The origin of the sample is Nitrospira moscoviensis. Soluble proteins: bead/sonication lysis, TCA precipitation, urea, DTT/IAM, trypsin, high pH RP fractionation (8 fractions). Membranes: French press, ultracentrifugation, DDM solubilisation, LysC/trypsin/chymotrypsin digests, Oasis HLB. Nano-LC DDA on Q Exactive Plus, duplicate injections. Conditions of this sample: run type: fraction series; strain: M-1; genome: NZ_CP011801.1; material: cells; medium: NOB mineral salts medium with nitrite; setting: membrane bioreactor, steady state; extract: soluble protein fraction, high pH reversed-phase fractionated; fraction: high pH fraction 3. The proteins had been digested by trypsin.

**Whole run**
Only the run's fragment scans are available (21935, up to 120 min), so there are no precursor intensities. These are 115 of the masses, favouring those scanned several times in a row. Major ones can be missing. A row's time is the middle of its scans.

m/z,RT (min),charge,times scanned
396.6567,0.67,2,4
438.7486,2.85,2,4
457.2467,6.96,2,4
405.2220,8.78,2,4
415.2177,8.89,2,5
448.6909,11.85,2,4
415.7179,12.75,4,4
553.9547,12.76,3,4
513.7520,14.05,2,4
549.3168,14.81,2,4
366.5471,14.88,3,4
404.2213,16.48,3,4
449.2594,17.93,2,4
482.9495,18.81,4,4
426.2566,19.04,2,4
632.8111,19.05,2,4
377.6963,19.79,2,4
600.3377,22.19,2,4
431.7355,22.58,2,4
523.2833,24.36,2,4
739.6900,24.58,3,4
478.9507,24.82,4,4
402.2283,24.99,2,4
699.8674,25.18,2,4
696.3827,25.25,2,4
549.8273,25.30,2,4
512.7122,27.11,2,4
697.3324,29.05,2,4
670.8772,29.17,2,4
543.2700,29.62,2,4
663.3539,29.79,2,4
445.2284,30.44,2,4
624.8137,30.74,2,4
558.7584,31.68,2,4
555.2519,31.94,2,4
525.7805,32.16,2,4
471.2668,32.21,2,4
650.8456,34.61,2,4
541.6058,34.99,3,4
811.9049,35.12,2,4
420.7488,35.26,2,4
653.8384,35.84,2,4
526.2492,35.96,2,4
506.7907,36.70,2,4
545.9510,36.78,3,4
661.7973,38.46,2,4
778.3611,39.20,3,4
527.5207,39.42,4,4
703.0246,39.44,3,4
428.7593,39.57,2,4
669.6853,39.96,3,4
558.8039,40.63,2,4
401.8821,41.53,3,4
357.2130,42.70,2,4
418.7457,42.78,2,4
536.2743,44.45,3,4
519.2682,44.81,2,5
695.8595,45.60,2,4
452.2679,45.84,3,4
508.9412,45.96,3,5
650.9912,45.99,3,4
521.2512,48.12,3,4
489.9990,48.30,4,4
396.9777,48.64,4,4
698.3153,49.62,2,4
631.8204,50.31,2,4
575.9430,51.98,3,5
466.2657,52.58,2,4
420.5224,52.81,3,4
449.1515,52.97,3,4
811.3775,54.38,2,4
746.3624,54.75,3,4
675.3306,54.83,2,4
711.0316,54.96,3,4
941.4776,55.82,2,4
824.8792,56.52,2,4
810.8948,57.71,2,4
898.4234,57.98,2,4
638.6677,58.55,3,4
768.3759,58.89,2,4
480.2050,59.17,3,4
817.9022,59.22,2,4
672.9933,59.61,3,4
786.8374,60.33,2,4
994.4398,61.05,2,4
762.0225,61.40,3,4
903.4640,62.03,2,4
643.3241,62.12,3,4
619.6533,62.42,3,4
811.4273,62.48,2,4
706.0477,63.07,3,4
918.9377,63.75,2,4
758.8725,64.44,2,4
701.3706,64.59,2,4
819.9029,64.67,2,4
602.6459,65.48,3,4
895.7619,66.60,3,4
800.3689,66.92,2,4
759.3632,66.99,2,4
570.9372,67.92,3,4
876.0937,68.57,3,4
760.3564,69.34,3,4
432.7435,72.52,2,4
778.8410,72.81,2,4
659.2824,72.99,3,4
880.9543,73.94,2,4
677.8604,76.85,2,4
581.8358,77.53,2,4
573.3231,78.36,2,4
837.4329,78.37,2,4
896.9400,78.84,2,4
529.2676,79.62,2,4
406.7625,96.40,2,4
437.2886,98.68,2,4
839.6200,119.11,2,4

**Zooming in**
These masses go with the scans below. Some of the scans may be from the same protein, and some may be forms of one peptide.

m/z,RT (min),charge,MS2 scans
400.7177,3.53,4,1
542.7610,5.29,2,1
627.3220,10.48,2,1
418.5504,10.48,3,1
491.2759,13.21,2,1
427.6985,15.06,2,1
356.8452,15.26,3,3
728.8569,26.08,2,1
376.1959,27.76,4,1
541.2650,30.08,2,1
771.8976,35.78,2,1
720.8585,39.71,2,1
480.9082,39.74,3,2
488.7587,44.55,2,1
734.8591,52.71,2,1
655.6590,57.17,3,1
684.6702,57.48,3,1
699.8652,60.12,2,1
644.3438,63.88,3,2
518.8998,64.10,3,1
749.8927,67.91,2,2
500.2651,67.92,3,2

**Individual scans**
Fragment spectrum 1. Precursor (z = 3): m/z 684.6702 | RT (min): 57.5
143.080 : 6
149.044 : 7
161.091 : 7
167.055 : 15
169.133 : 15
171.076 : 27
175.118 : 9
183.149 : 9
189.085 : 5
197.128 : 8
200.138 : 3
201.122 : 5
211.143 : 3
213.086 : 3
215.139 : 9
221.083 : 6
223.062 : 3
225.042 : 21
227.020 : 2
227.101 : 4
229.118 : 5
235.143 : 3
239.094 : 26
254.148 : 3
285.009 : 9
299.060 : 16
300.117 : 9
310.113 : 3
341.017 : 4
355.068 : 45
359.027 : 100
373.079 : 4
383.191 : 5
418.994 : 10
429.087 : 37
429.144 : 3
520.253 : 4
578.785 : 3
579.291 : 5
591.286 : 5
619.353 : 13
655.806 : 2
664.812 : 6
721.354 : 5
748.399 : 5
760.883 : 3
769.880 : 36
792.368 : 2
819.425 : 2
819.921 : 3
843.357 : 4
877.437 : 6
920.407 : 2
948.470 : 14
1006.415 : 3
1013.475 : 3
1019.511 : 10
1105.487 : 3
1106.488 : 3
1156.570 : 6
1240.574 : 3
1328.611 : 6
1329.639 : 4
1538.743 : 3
Labelled peaks: 175.118 y1; 619.353 y5; 748.399 y6; 877.437 y7; 948.470 y8; 1019.511 y9; 1156.570 y10; 578.785 y10++; 1328.611 y12; 664.812 y12++; 721.354 y13++; 1538.743 y14; 769.880 y14++; 189.085 b2; 655.806 y12-H2O++; 171.076 b2-H2O; 300.117 b3-H2O; 161.091 a2; 310.113 internal-GDH; 383.191 internal-PIGD; 591.286 internal-PIGDHA
Top hit: STEPVPIGDHAAEEPSFIR (0.99)
From: Uncharacterized protein (NITMOv2_2369, A0A0K2GD43)

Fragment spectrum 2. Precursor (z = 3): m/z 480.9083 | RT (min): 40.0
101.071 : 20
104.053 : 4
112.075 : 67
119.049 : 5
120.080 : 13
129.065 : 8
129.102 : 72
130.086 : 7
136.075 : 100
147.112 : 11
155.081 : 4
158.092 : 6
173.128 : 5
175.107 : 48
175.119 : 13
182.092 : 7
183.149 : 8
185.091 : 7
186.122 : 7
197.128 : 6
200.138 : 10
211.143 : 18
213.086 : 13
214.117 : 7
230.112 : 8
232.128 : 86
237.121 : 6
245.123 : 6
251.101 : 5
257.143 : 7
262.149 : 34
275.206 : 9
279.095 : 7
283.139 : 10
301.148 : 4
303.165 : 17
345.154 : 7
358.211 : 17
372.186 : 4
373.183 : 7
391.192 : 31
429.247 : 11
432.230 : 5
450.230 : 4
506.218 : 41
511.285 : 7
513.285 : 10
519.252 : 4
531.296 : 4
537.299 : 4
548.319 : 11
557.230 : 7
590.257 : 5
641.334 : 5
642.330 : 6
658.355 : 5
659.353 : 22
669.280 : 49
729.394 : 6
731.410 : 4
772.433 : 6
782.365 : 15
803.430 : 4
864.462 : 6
Labelled peaks: 175.119 y1; 262.149 y2; 391.192 y3; 506.218 y4; 669.280 y5; 782.365 y6; 531.296 b5; 659.353 b6; 772.433 b7; 158.092 y1-NH3; 245.123 y2-NH3; 373.183 y3-H2O; 513.285 b5-H2O; 257.143 b5-H2O++; 641.334 b6-H2O; 642.330 b6-NH3; 101.071 imm Q; 104.053 imm M; 136.075 imm Y
Top hit: KLGMTQIYDESR (0.99)
From: Large ribosomal subunit protein uL3 (rplC, A0A0K2G9U3)

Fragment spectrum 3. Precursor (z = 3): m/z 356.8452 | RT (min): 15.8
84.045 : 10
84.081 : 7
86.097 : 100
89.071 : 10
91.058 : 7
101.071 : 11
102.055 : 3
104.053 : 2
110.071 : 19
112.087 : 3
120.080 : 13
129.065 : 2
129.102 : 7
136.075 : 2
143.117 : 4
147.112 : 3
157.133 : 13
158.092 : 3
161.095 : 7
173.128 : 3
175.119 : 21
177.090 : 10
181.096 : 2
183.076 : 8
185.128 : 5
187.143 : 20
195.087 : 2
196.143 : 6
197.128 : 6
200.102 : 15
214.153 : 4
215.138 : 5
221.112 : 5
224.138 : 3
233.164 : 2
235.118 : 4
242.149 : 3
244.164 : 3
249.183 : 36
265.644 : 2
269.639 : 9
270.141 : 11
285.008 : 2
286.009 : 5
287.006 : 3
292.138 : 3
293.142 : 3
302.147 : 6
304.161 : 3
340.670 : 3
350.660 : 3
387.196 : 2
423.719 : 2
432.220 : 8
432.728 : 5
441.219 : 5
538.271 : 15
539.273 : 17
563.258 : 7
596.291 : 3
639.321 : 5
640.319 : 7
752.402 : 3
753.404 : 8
Labelled peaks: 175.119 y1; 304.161 y2; 432.220 y4; 563.258 y5; 350.660 y6++; 215.138 b2; 158.092 y1-NH3; 197.128 b2-H2O; 187.143 a2; 292.138 internal-PGH; 84.045 imm E-H2O; 86.097 imm L/I; 102.055 imm E; 104.053 imm M; 110.071 imm H; 112.087 imm R-NH3
Top hit: TLPGHMGAER (0.99)
From: Large ribosomal subunit protein uL3 (rplC, A0A0K2G9U3)

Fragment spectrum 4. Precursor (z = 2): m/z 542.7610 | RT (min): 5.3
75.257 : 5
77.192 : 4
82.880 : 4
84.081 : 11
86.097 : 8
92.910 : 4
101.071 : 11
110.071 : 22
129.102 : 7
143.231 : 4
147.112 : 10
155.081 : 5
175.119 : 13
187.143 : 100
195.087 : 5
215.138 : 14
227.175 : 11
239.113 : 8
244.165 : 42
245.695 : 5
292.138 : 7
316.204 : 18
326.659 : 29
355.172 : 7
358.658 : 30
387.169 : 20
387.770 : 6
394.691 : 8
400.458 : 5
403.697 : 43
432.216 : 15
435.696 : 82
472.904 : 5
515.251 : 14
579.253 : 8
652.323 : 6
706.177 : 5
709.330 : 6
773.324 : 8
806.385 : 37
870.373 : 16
Relative to scan 3, this peptide measures about 15.99 Da heavier. Shared peaks include that scan's b2, y1 and y4. Shifted by that mass, divided by the ion's charge: that scan's y5 to 579.253, y6++ to 358.658.
Labelled peaks: 175.119 y1; 432.216 y4; 579.253 y5; 358.658 y6++; 773.324 y7; 387.169 y7++; 870.373 y8; 435.696 y8++; 215.138 b2; 515.251 y5-CH4SO; 326.659 y6-CH4SO++; 709.330 y7-CH4SO; 355.172 y7-CH4SO++; 806.385 y8-CH4SO; 403.697 y8-CH4SO++; 187.143 a2; 155.081 internal-PG; 195.087 internal-GH; 292.138 internal-PGH; 86.097 imm L/I; 110.071 imm H
Top hit: TLPGHM[Oxidation]GAER (0.99)
From: Large ribosomal subunit protein uL3 (rplC, A0A0K2G9U3)

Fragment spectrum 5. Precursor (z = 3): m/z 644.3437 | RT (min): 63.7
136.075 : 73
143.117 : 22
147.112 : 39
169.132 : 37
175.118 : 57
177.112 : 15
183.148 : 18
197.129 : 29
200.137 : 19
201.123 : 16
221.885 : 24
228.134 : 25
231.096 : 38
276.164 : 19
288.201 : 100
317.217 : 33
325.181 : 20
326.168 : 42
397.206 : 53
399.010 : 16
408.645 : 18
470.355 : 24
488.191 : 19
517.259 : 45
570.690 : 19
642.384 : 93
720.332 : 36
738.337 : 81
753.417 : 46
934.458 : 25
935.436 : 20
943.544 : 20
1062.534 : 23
Labelled peaks: 147.112 y1; 317.217 y3; 642.384 y6; 738.337 b7; 934.458 b9; 753.417 y7-NH3; 720.332 b7-H2O; 201.123 a2; 326.168 internal-PLD; 397.206 internal-PLDA
Top hit: DLVHDGTPVQVQPLDAVK (0.90)
From: Putative Acriflavine resistance protein acrA (NITMOv2_0595, A0A0K2G7T2)

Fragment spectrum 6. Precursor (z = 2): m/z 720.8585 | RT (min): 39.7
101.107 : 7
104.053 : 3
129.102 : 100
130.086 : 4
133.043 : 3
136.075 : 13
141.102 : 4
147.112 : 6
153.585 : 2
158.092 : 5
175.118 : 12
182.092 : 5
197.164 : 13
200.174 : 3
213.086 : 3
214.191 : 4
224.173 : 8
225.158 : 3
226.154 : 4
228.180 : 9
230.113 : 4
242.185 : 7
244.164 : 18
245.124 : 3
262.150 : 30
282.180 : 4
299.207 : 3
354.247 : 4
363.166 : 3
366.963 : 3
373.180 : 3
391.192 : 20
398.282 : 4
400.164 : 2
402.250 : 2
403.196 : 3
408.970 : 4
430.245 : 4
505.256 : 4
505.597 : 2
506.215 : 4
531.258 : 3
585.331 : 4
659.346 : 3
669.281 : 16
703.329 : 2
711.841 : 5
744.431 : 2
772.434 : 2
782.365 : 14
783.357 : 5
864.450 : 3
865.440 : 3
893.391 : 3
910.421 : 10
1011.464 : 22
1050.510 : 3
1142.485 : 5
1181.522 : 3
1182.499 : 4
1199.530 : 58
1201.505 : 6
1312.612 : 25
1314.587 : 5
The same neutral mass as scan 2, in a different charge state and at about the same time. Shared peaks include that scan's b6, b7, y1, y2, y3, y4, y5 and y6.
Labelled peaks: 175.118 y1; 262.150 y2; 391.192 y3; 506.215 y4; 669.281 y5; 782.365 y6; 910.421 y7; 1011.464 y8; 1199.530 y10; 1312.612 y11; 242.185 b2; 299.207 b3; 430.245 b4; 659.346 b6; 772.434 b7; 158.092 y1-NH3; 245.124 y2-NH3; 373.180 y3-H2O; 893.391 y7-NH3; 1181.522 y10-H2O; 1182.499 y10-NH3; 224.173 b2-H2O; 225.158 b2-NH3; 282.180 b3-NH3; 101.107 a1; 214.191 a2; 402.250 a4; 230.113 internal-TQ; 403.196 internal-LGMT; 104.053 imm M; 136.075 imm Y
Top hit: KLGMTQIYDESR (0.99)
From: Large ribosomal subunit protein uL3 (rplC, A0A0K2G9U3)

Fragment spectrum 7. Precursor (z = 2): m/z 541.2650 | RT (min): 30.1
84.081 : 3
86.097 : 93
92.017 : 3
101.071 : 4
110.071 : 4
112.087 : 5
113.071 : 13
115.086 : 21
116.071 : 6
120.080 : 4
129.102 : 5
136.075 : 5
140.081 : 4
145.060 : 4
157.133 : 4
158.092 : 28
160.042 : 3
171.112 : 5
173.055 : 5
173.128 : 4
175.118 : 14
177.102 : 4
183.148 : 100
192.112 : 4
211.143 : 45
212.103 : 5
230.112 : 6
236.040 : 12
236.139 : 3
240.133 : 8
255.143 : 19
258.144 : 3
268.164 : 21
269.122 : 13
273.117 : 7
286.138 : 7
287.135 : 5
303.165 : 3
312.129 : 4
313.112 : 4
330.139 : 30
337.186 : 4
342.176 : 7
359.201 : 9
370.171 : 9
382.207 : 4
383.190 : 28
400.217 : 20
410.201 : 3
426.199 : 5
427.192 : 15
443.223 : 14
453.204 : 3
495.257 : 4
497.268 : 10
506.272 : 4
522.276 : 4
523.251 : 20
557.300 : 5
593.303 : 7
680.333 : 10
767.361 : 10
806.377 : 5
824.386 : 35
Labelled peaks: 175.118 y1; 359.201 y3; 506.272 y4; 593.303 y5; 680.333 y6; 767.361 y7; 824.386 y8; 145.060 b2; 258.144 b3; 158.092 y1-NH3; 342.176 y3-NH3; 806.377 y8-H2O; 240.133 b3-H2O; 86.097 imm L/I; 112.087 imm R-NH3; 120.080 imm F
Top hit: GSIGSSSFPSR (0.99)
From: Large ribosomal subunit protein uL3 (rplC, A0A0K2G9U3)

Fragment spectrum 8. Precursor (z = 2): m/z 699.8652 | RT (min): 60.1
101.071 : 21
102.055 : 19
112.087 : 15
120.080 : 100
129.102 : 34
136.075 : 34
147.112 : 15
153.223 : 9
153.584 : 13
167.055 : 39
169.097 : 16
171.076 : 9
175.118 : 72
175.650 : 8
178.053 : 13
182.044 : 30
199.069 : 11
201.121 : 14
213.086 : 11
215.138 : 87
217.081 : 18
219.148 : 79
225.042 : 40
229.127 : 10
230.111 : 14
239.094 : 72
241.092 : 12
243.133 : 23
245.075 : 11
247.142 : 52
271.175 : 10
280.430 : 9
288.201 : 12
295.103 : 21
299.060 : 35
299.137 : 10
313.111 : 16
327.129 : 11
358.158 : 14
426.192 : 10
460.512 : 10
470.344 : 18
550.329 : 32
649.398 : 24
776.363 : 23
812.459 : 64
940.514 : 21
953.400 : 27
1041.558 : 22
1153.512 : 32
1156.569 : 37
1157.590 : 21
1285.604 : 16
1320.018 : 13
Labelled peaks: 175.118 y1; 288.201 y2; 550.329 y4; 649.398 y5; 812.459 y6; 940.514 y7; 1041.558 y8; 243.133 b2; 358.158 b3; 271.175 y2-NH3; 215.138 a2; 101.071 imm Q; 102.055 imm E; 112.087 imm R-NH3; 136.075 imm Y
Top hit: LEDTQYVYVIR (0.99)
From: Putative Acriflavine resistance protein acrA (NITMOv2_0595, A0A0K2G7T2)

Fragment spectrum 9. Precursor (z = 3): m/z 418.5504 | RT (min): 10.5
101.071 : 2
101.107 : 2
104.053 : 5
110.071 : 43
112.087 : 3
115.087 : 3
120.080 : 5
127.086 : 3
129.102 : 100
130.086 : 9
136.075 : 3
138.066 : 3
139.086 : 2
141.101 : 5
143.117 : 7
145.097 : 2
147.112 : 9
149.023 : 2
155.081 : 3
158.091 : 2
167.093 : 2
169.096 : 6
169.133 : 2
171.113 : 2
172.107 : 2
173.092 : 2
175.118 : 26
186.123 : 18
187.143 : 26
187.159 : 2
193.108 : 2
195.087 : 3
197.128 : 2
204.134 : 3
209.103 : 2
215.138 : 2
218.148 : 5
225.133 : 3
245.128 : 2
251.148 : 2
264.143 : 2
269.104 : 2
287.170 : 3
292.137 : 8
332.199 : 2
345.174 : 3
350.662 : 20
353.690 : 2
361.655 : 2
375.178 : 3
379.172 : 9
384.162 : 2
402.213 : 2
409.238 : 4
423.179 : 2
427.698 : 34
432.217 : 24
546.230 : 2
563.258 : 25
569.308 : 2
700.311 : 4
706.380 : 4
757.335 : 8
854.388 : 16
Against scan 3, this peptide measures about 185.12 Da heavier. The peaks in common include scan 3's y1, y4, y5 and y6++.
Labelled peaks: 175.118 y1; 432.217 y4; 563.258 y5; 700.311 y6; 350.662 y6++; 757.335 y7; 379.172 y7++; 854.388 y8; 427.698 y8++; 186.123 b2; 287.170 b3; 158.091 y1-NH3; 546.230 y5-NH3; 169.096 b2-NH3; 127.086 internal-PG-CO; 155.081 internal-PG; 167.093 internal-GH-CO; 187.143 internal-TL-CO; 195.087 internal-GH; 197.128 internal-TL-H2O; 215.138 internal-TL; 269.104 internal-HM; 292.137 internal-PGH; 423.179 internal-PGHM; 101.107 imm K; 104.053 imm M; 110.071 imm H; 112.087 imm R-NH3
Top hit: GKTLPGHMGAER (0.99)
From: Large ribosomal subunit protein uL3 (rplC, A0A0K2G9U3)

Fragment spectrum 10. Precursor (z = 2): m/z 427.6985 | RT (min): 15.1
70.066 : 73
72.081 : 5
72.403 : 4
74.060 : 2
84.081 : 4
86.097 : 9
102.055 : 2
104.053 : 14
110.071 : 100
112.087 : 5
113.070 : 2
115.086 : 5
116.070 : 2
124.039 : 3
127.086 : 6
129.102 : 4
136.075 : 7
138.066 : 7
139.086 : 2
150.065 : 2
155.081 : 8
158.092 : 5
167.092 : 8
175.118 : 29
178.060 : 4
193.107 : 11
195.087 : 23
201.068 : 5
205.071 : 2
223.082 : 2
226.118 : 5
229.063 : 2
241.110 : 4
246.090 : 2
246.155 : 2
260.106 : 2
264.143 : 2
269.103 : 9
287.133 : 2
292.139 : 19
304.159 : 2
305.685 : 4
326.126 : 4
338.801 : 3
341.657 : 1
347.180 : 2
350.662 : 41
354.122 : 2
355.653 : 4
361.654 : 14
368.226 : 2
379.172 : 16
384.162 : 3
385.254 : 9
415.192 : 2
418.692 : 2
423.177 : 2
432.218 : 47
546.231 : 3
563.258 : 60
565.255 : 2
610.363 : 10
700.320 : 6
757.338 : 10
Compared with scan 3, this peptide measures about 214.13 Da lighter. Shared peaks include that scan's y1, y2, y4, y5 and y6++.
Labelled peaks: 175.118 y1; 304.159 y2; 432.218 y4; 563.258 y5; 700.320 y6; 350.662 y6++; 757.338 y7; 379.172 y7++; 155.081 b2; 292.139 b3; 423.177 b4; 158.092 y1-NH3; 287.133 y2-NH3; 415.192 y4-NH3; 546.231 y5-NH3; 341.657 y6-H2O++; 127.086 a2; 264.143 a3; 418.692 precursor-H2O++; 167.092 internal-GH-CO; 195.087 internal-GH; 241.110 internal-HM-CO; 260.106 internal-MGA; 269.103 internal-HM; 326.126 internal-GHM; 70.066 imm P; 102.055 imm E; 104.053 imm M; 110.071 imm H; 112.087 imm R-NH3
Top hit: PGHMGAER (0.99)
From: Large ribosomal subunit protein uL3 (rplC, A0A0K2G9U3)

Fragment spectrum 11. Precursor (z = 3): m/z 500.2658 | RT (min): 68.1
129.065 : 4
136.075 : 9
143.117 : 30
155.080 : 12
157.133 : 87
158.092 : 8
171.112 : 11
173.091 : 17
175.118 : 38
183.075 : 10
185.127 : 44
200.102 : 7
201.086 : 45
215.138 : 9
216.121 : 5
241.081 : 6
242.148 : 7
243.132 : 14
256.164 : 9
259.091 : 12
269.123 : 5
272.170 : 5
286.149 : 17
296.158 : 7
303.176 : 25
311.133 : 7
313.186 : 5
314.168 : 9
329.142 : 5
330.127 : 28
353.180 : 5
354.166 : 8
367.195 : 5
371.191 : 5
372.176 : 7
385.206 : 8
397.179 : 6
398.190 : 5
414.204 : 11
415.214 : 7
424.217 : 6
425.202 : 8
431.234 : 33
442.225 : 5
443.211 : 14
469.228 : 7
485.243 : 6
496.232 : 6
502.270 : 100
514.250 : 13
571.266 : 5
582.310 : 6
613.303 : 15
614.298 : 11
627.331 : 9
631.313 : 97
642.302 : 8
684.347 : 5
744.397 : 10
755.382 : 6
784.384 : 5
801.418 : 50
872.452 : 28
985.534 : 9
Labelled peaks: 175.118 y1; 303.176 y2; 431.234 y3; 216.121 y3++; 502.270 y4; 631.313 y5; 744.397 y6; 801.418 y7; 872.452 y8; 985.534 y9; 415.214 y11+++; 185.127 b2; 256.164 b3; 385.206 b4; 514.250 b5; 627.331 b6; 158.092 y1-NH3; 286.149 y2-NH3; 414.204 y3-NH3; 485.243 y4-NH3; 613.303 y5-H2O; 784.384 y7-NH3; 367.195 b4-H2O; 157.133 a2; 129.065 internal-AG; 143.117 internal-GL-CO; 171.112 internal-GL; 173.091 internal-AE-CO; 183.075 internal-AE-H2O; 200.102 internal-AQ; 201.086 internal-AE; 215.138 internal-EL-CO; 241.081 internal-EE-H2O; 242.148 internal-LAG; 243.132 internal-EL; 259.091 internal-EE; 296.158 internal-LAE-H2O; 311.133 internal-EAQ-H2O; 314.168 internal-LAE; 329.142 internal-EAQ; 330.127 internal-AEE; 354.166 internal-EEL-H2O; 371.191 internal-ELAG; 372.176 internal-EEL; 442.225 internal-LEAQ; 443.211 internal-LAEE
Top hit: ALAEELAGLEAQQR (0.99)
From: Uncharacterized protein (NITMOv2_0848, A0A0K2G8J3)

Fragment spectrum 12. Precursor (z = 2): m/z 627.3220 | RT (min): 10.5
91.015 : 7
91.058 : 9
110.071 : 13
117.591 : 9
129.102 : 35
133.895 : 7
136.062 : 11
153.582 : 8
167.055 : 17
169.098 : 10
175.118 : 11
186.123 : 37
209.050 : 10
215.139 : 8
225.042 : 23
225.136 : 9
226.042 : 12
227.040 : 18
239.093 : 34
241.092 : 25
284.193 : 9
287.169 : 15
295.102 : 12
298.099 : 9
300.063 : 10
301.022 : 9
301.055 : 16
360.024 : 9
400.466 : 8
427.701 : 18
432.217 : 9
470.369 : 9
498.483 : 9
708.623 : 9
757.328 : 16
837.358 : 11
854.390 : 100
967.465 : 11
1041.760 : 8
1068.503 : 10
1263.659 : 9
Same neutral mass as scan 9, at another charge and at about the same time. Shared peaks include that scan's b2, b3, y1, y4, y7, y8 and y8++.
Labelled peaks: 175.118 y1; 432.217 y4; 757.328 y7; 854.390 y8; 427.701 y8++; 967.465 y9; 1068.503 y10; 186.123 b2; 287.169 b3; 837.358 y8-NH3; 169.098 b2-NH3; 215.139 internal-TL; 110.071 imm H
Top hit: GKTLPGHMGAER (0.99)
From: Large ribosomal subunit protein uL3 (rplC, A0A0K2G9U3)

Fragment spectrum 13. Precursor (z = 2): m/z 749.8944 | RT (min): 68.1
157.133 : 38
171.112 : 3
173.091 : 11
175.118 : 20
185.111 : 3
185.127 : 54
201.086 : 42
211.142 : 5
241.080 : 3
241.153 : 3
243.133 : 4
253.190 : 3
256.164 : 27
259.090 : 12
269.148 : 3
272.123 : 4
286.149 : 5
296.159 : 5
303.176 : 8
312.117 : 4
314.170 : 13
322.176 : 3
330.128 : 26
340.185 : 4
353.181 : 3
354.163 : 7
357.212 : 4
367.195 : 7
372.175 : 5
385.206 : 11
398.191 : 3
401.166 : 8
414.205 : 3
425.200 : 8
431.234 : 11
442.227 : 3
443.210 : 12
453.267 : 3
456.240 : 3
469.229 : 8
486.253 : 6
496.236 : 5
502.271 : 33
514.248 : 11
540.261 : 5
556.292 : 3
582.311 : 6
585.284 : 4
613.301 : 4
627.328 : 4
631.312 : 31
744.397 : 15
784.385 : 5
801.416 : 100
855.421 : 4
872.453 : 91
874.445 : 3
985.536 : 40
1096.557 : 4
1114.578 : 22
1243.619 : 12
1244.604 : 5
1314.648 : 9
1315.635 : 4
Same neutral mass as scan 11, at another charge and at about the same time. The peaks in common include that scan's y2, y3, y4, y5, y6, y7, y8 and y9.
Labelled peaks: 175.118 y1; 303.176 y2; 431.234 y3; 502.271 y4; 631.312 y5; 744.397 y6; 801.416 y7; 872.453 y8; 985.536 y9; 1114.578 y10; 1243.619 y11; 1314.648 y12; 185.127 b2; 256.164 b3; 385.206 b4; 514.248 b5; 627.328 b6; 286.149 y2-NH3; 414.205 y3-NH3; 613.301 y5-H2O; 784.385 y7-NH3; 855.421 y8-NH3; 367.195 b4-H2O; 496.236 b5-H2O; 157.133 a2; 357.212 a4; 486.253 a5; 171.112 internal-GL; 173.091 internal-AE-CO; 201.086 internal-AE; 241.080 internal-EE-H2O; 243.133 internal-EL; 259.090 internal-EE; 296.159 internal-LAE-H2O; 312.117 internal-AEE-H2O; 314.170 internal-LAE; 330.128 internal-AEE; 354.163 internal-EEL-H2O; 372.175 internal-EEL; 442.227 internal-LEAQ; 443.210 internal-LAEE
Top hit: ALAEELAGLEAQQR (0.99)
From: Uncharacterized protein (NITMOv2_0848, A0A0K2G8J3)

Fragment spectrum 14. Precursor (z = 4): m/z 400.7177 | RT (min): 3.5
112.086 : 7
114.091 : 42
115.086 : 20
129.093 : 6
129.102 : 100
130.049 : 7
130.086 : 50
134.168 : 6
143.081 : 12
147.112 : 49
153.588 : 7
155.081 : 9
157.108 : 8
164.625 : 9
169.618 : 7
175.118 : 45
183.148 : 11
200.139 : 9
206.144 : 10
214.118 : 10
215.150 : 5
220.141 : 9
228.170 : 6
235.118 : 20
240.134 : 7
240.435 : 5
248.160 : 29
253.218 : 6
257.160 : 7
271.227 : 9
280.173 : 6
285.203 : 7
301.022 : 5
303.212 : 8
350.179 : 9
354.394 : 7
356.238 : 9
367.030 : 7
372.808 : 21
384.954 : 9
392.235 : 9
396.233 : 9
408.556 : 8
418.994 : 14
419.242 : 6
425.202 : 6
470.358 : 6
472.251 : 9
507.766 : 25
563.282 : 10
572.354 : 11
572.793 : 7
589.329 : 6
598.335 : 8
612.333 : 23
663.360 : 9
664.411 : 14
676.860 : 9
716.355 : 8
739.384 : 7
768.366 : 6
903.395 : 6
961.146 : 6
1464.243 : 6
Labelled peaks: 147.112 y1; 248.160 y2; 716.355 y7; 472.251 y9++; 507.766 y10++; 285.203 b2; 356.238 b3; 612.333 b12++; 408.556 b12+++; 676.860 b13++; 129.102 y1-H2O; 130.086 y1-NH3; 563.282 y11-H2O++; 169.618 b3-H2O++; 220.141 b4-H2O++; 396.233 internal-AARP; 112.086 imm R-NH3
Top hit: RKATEAARPQGGETK (0.99)
From: Uncharacterized protein (NITMOv2_1149, A0A0K2G9G4)

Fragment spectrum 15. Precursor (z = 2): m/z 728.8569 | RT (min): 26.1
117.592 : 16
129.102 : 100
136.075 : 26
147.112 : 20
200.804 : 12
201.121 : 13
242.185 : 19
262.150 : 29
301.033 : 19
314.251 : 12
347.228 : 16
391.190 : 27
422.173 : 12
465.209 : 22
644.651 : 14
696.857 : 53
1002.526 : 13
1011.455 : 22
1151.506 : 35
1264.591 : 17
Against scan 6, the neutral mass is about 16.00 Da heavier. The peaks in common include that scan's b2, y2, y3 and y8.
Labelled peaks: 262.150 y2; 391.190 y3; 1011.455 y8; 242.185 b2; 1002.526 b9-CH4SO; 1264.591 b11-H2O; 696.857 precursor-CH4SO++; 136.075 imm Y
Top hit: KLGM[Oxidation]TQIYDESR (0.90)
From: Large ribosomal subunit protein uL3 (rplC, A0A0K2G9U3)

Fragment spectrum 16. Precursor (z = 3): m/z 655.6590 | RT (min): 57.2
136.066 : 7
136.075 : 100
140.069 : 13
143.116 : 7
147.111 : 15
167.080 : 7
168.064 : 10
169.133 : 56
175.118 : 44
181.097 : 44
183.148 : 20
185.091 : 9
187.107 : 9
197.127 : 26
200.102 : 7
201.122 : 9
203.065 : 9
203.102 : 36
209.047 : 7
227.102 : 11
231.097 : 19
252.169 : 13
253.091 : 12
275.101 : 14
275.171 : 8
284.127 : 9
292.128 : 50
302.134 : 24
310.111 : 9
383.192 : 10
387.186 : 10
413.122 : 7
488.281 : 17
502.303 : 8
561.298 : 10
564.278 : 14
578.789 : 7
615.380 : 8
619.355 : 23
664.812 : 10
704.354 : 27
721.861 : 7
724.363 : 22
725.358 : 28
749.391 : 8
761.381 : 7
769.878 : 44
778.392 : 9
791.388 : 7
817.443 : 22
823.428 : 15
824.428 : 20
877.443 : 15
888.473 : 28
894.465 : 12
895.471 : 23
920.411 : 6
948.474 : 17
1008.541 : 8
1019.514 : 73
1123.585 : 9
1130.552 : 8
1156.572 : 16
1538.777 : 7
Compared with scan 1, the neutral mass is about 87.03 Da lighter. Recurring here: scan 1's y5, y7, y8, y9, y10, y10++, y12++ and y14++.
Labelled peaks: 175.118 y1; 619.355 y5; 877.443 y7; 948.474 y8; 1019.514 y9; 1156.572 y10; 578.789 y10++; 664.812 y12++; 769.878 y14++; 231.097 b2; 791.388 b8-H2O; 203.102 a2; 310.111 internal-GDH; 383.192 internal-PIGD
Top hit: TEPVPIGDHAAEEPSFIR (0.99)
From: Uncharacterized protein (NITMOv2_2369, A0A0K2GD43)

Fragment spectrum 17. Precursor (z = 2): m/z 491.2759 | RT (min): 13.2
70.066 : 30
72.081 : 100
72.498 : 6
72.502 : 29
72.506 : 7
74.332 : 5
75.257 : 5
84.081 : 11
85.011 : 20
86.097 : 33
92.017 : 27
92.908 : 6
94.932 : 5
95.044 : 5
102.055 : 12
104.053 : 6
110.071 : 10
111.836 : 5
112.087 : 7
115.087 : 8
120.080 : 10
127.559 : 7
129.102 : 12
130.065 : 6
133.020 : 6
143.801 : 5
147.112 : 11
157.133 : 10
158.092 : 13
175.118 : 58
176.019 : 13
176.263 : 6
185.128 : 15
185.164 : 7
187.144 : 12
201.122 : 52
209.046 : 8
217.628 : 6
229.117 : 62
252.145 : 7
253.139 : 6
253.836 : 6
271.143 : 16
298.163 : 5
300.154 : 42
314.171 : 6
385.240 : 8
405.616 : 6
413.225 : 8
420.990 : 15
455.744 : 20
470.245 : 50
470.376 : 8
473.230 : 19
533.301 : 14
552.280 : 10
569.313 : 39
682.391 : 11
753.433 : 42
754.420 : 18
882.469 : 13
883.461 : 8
Labelled peaks: 175.118 y1; 413.225 y3; 470.245 y4; 569.313 y5; 682.391 y6; 753.433 y7; 882.469 y8; 229.117 b2; 300.154 b3; 158.092 y1-NH3; 201.122 a2; 157.133 internal-AL-CO; 185.128 internal-AL; 314.171 internal-EAL; 72.081 imm V; 86.097 imm L/I; 102.055 imm E; 110.071 imm H; 112.087 imm R-NH3
Top hit: VEALVGTHR (0.99)
From: Putative Acriflavine resistance protein acrA (NITMOv2_0595, A0A0K2G7T2)

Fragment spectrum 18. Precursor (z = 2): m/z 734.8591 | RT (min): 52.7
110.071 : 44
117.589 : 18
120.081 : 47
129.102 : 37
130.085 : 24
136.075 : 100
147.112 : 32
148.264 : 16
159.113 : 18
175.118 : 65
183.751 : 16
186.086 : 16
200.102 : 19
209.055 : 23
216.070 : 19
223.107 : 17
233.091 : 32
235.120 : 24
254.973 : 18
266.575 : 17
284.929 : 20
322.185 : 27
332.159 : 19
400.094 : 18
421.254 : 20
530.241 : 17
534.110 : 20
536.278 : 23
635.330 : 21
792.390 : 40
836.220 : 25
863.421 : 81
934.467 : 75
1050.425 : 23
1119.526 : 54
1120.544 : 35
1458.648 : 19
Labelled peaks: 175.118 y1; 322.185 y2; 421.254 y3; 536.278 y4; 792.390 y6; 863.421 y7; 934.467 y8; 1119.526 y10; 233.091 b2-H2O; 332.159 b3-H2O; 223.107 a2; 186.086 internal-GQ; 200.102 internal-QA; 120.081 imm F; 136.075 imm Y
Top hit: YSVGQAAQQDVFR (0.99)
From: Putative chemiosmotic efflux system B protein C (NITMOv2_1929, A0A0K2GBM1)

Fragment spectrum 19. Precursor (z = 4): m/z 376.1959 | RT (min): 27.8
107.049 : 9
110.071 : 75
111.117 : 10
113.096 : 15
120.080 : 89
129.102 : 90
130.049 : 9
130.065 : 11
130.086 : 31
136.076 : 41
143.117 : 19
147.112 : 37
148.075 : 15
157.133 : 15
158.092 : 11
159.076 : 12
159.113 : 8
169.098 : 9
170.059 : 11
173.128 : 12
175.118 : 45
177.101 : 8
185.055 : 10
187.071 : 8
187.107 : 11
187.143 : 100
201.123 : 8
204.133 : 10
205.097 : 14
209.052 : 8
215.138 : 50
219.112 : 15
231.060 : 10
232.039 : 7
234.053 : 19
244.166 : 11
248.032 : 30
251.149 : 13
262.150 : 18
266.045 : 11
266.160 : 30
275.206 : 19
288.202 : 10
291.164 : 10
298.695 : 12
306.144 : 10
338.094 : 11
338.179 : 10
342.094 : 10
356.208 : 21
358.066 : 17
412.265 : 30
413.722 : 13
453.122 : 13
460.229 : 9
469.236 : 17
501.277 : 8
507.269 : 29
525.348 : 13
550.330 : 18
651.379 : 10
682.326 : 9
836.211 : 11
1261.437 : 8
Labelled peaks: 147.112 y1; 275.206 y2; 412.265 y3; 525.348 y4; 298.695 y5++; 356.208 y6++; 413.722 y7++; 215.138 b2; 129.102 y1-H2O; 130.086 y1-NH3; 469.236 y8-NH3++; 187.143 a2; 110.071 imm H; 120.080 imm F
Top hit: TLFGEQDDAIHKK (0.99)
From: Triosephosphate isomerase (tpiA, A0A0K2G987)

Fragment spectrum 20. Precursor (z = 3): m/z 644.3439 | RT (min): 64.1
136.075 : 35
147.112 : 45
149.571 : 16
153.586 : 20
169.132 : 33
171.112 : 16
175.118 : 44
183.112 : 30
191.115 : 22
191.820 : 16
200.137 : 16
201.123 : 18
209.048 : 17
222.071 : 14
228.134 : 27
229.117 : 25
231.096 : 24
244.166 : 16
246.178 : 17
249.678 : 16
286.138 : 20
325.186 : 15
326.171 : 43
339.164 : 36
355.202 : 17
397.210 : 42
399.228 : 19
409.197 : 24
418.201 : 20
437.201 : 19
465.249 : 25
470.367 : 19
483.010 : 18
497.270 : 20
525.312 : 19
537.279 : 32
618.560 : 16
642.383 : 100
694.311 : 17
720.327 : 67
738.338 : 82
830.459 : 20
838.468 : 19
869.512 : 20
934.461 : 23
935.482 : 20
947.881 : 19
Same precursor as scan 5 and at about the same time. Shared peaks include scan 5's b7, b9, y1 and y6.
Labelled peaks: 147.112 y1; 246.178 y2; 642.383 y6; 869.512 y8; 229.117 b2; 465.249 b4; 738.338 b7; 418.201 b8++; 934.461 b9; 720.327 b7-H2O; 409.197 b8-H2O++; 201.123 a2; 286.138 internal-DAV; 325.186 internal-PVQ; 326.171 internal-PLD; 397.210 internal-PLDA
Top hit: DLVHDGTPVQVQPLDAVK (0.99)
From: Putative Acriflavine resistance protein acrA (NITMOv2_0595, A0A0K2G7T2)

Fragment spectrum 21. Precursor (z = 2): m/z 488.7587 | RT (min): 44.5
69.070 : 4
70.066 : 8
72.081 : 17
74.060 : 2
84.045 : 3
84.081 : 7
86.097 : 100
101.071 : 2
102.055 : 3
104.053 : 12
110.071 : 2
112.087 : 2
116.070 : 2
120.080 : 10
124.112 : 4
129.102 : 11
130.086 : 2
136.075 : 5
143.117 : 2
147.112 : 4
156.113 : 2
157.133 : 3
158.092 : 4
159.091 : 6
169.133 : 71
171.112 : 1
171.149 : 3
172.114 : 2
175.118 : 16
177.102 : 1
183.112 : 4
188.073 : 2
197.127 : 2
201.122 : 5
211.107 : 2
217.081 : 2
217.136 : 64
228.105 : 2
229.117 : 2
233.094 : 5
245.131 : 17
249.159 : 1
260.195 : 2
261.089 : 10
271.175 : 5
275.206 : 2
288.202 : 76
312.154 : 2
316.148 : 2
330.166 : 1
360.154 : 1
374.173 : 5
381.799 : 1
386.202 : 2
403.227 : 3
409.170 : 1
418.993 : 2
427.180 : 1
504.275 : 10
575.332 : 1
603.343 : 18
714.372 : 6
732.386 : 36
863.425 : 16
Labelled peaks: 175.118 y1; 288.202 y2; 403.227 y3; 504.275 y4; 603.343 y5; 732.386 y6; 863.425 y7; 245.131 b2; 374.173 b3; 158.092 y1-NH3; 271.175 y2-NH3; 386.202 y3-NH3; 714.372 y6-H2O; 217.136 a2; 183.112 internal-VT-H2O; 201.122 internal-VT; 211.107 internal-EV-H2O; 217.081 internal-TD; 229.117 internal-EV; 233.094 internal-ME-CO; 261.089 internal-ME; 312.154 internal-EVT-H2O; 316.148 internal-VTD; 330.166 internal-EVT; 72.081 imm V; 74.060 imm T; 84.045 imm E-H2O; 86.097 imm L/I; 102.055 imm E; 104.053 imm M; 112.087 imm R-NH3
Top hit: IMEVTDLR (0.99)
From: Uncharacterized protein (NITMOv2_0848, A0A0K2G8J3)

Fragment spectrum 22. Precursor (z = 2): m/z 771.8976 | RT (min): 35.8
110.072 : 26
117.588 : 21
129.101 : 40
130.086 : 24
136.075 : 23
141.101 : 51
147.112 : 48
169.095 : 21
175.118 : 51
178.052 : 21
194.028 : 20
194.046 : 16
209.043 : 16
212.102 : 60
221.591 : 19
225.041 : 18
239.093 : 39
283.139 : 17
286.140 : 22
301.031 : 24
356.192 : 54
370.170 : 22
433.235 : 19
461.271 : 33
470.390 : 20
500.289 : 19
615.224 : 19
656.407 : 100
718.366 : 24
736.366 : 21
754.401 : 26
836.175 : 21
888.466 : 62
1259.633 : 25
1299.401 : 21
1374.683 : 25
Labelled peaks: 147.112 y1; 461.271 y4; 718.366 y6; 888.466 y8; 1259.633 y12; 169.095 b2; 283.139 b3; 370.170 b4; 129.101 y1-H2O; 130.086 y1-NH3; 141.101 a2
Top hit: APNSGNLGLEQTNVK via the M+1 peak (0.98)
From: Dihydrolipoyl dehydrogenase (lpd, A0A0K2GHL2)

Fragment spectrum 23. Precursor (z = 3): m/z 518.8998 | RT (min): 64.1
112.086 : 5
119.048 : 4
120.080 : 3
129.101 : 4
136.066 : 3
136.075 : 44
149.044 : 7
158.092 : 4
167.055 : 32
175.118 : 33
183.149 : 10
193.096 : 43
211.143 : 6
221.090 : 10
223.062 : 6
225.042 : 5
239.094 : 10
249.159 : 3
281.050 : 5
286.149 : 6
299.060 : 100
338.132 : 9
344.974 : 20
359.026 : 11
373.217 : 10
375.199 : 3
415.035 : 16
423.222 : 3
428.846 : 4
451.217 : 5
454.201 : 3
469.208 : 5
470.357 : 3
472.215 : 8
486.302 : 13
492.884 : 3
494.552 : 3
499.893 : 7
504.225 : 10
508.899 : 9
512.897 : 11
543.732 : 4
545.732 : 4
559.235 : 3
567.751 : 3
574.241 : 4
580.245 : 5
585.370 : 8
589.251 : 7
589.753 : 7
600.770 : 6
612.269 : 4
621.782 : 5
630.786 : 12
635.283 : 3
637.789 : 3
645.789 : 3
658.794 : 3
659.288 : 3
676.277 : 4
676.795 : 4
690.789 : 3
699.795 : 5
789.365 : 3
Labelled peaks: nothing assigned
Top hit: no peptide assigned

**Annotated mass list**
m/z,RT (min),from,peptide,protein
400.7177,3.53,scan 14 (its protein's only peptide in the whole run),RKATEAARPQGGETK,Uncharacterized protein (A0A0K2G9G4) (rests on one peptide)
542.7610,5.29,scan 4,TLPGHM[Oxidation]GAER,rplC
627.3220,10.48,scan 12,GKTLPGHMGAER,rplC
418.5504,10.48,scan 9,GKTLPGHMGAER,rplC
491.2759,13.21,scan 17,VEALVGTHR,Putative Acriflavine resistance protein acrA (A0A0K2G7T2)
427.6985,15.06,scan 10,PGHMGAER,rplC
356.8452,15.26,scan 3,TLPGHMGAER,rplC
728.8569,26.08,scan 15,KLGM[Oxidation]TQIYDESR,rplC
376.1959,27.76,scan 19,TLFGEQDDAIHKK,tpiA
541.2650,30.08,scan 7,GSIGSSSFPSR,rplC
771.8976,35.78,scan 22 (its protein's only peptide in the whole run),APNSGNLGLEQTNVK via the M+1 peak,lpd (rests on one peptide)
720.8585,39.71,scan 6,KLGMTQIYDESR,rplC
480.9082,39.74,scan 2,KLGMTQIYDESR,rplC
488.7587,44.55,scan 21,IMEVTDLR,Uncharacterized protein (A0A0K2G8J3)
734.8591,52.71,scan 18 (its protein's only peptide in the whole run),YSVGQAAQQDVFR,Putative chemiosmotic efflux system B protein C (A0A0K2GBM1) (rests on one peptide)
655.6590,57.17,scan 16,TEPVPIGDHAAEEPSFIR,Uncharacterized protein (A0A0K2GD43)
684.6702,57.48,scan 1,STEPVPIGDHAAEEPSFIR,Uncharacterized protein (A0A0K2GD43)
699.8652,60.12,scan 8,LEDTQYVYVIR,Putative Acriflavine resistance protein acrA (A0A0K2G7T2)
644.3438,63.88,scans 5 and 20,DLVHDGTPVQVQPLDAVK,Putative Acriflavine resistance protein acrA (A0A0K2G7T2)
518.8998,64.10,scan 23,not assigned,-
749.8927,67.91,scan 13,ALAEELAGLEAQQR,Uncharacterized protein (A0A0K2G8J3)
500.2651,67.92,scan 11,ALAEELAGLEAQQR,Uncharacterized protein (A0A0K2G8J3)

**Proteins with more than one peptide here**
- Scans 1 and 16: 2 peptides of Uncharacterized protein (NITMOv2_2369, A0A0K2GD43). These scans cover residues 2-20 of its 145 residues.
- Scans 2, 3, 4, 6, 7, 9, 10, 12 and 15: 5 peptides of Large ribosomal subunit protein uL3 (rplC, A0A0K2G9U3). These scans cover residues 9-20, 141-151 and 155-166 of its 206 residues.
- Scans 5, 8, 17 and 20: 3 peptides of Putative Acriflavine resistance protein acrA (NITMOv2_0595, A0A0K2G7T2). These scans cover residues 307-315, 328-338 and 375-392 of its 395 residues.
- Scans 11, 13 and 21: 2 peptides of Uncharacterized protein (NITMOv2_0848, A0A0K2G8J3). These scans cover residues 18-25 and 152-165 of its 257 residues.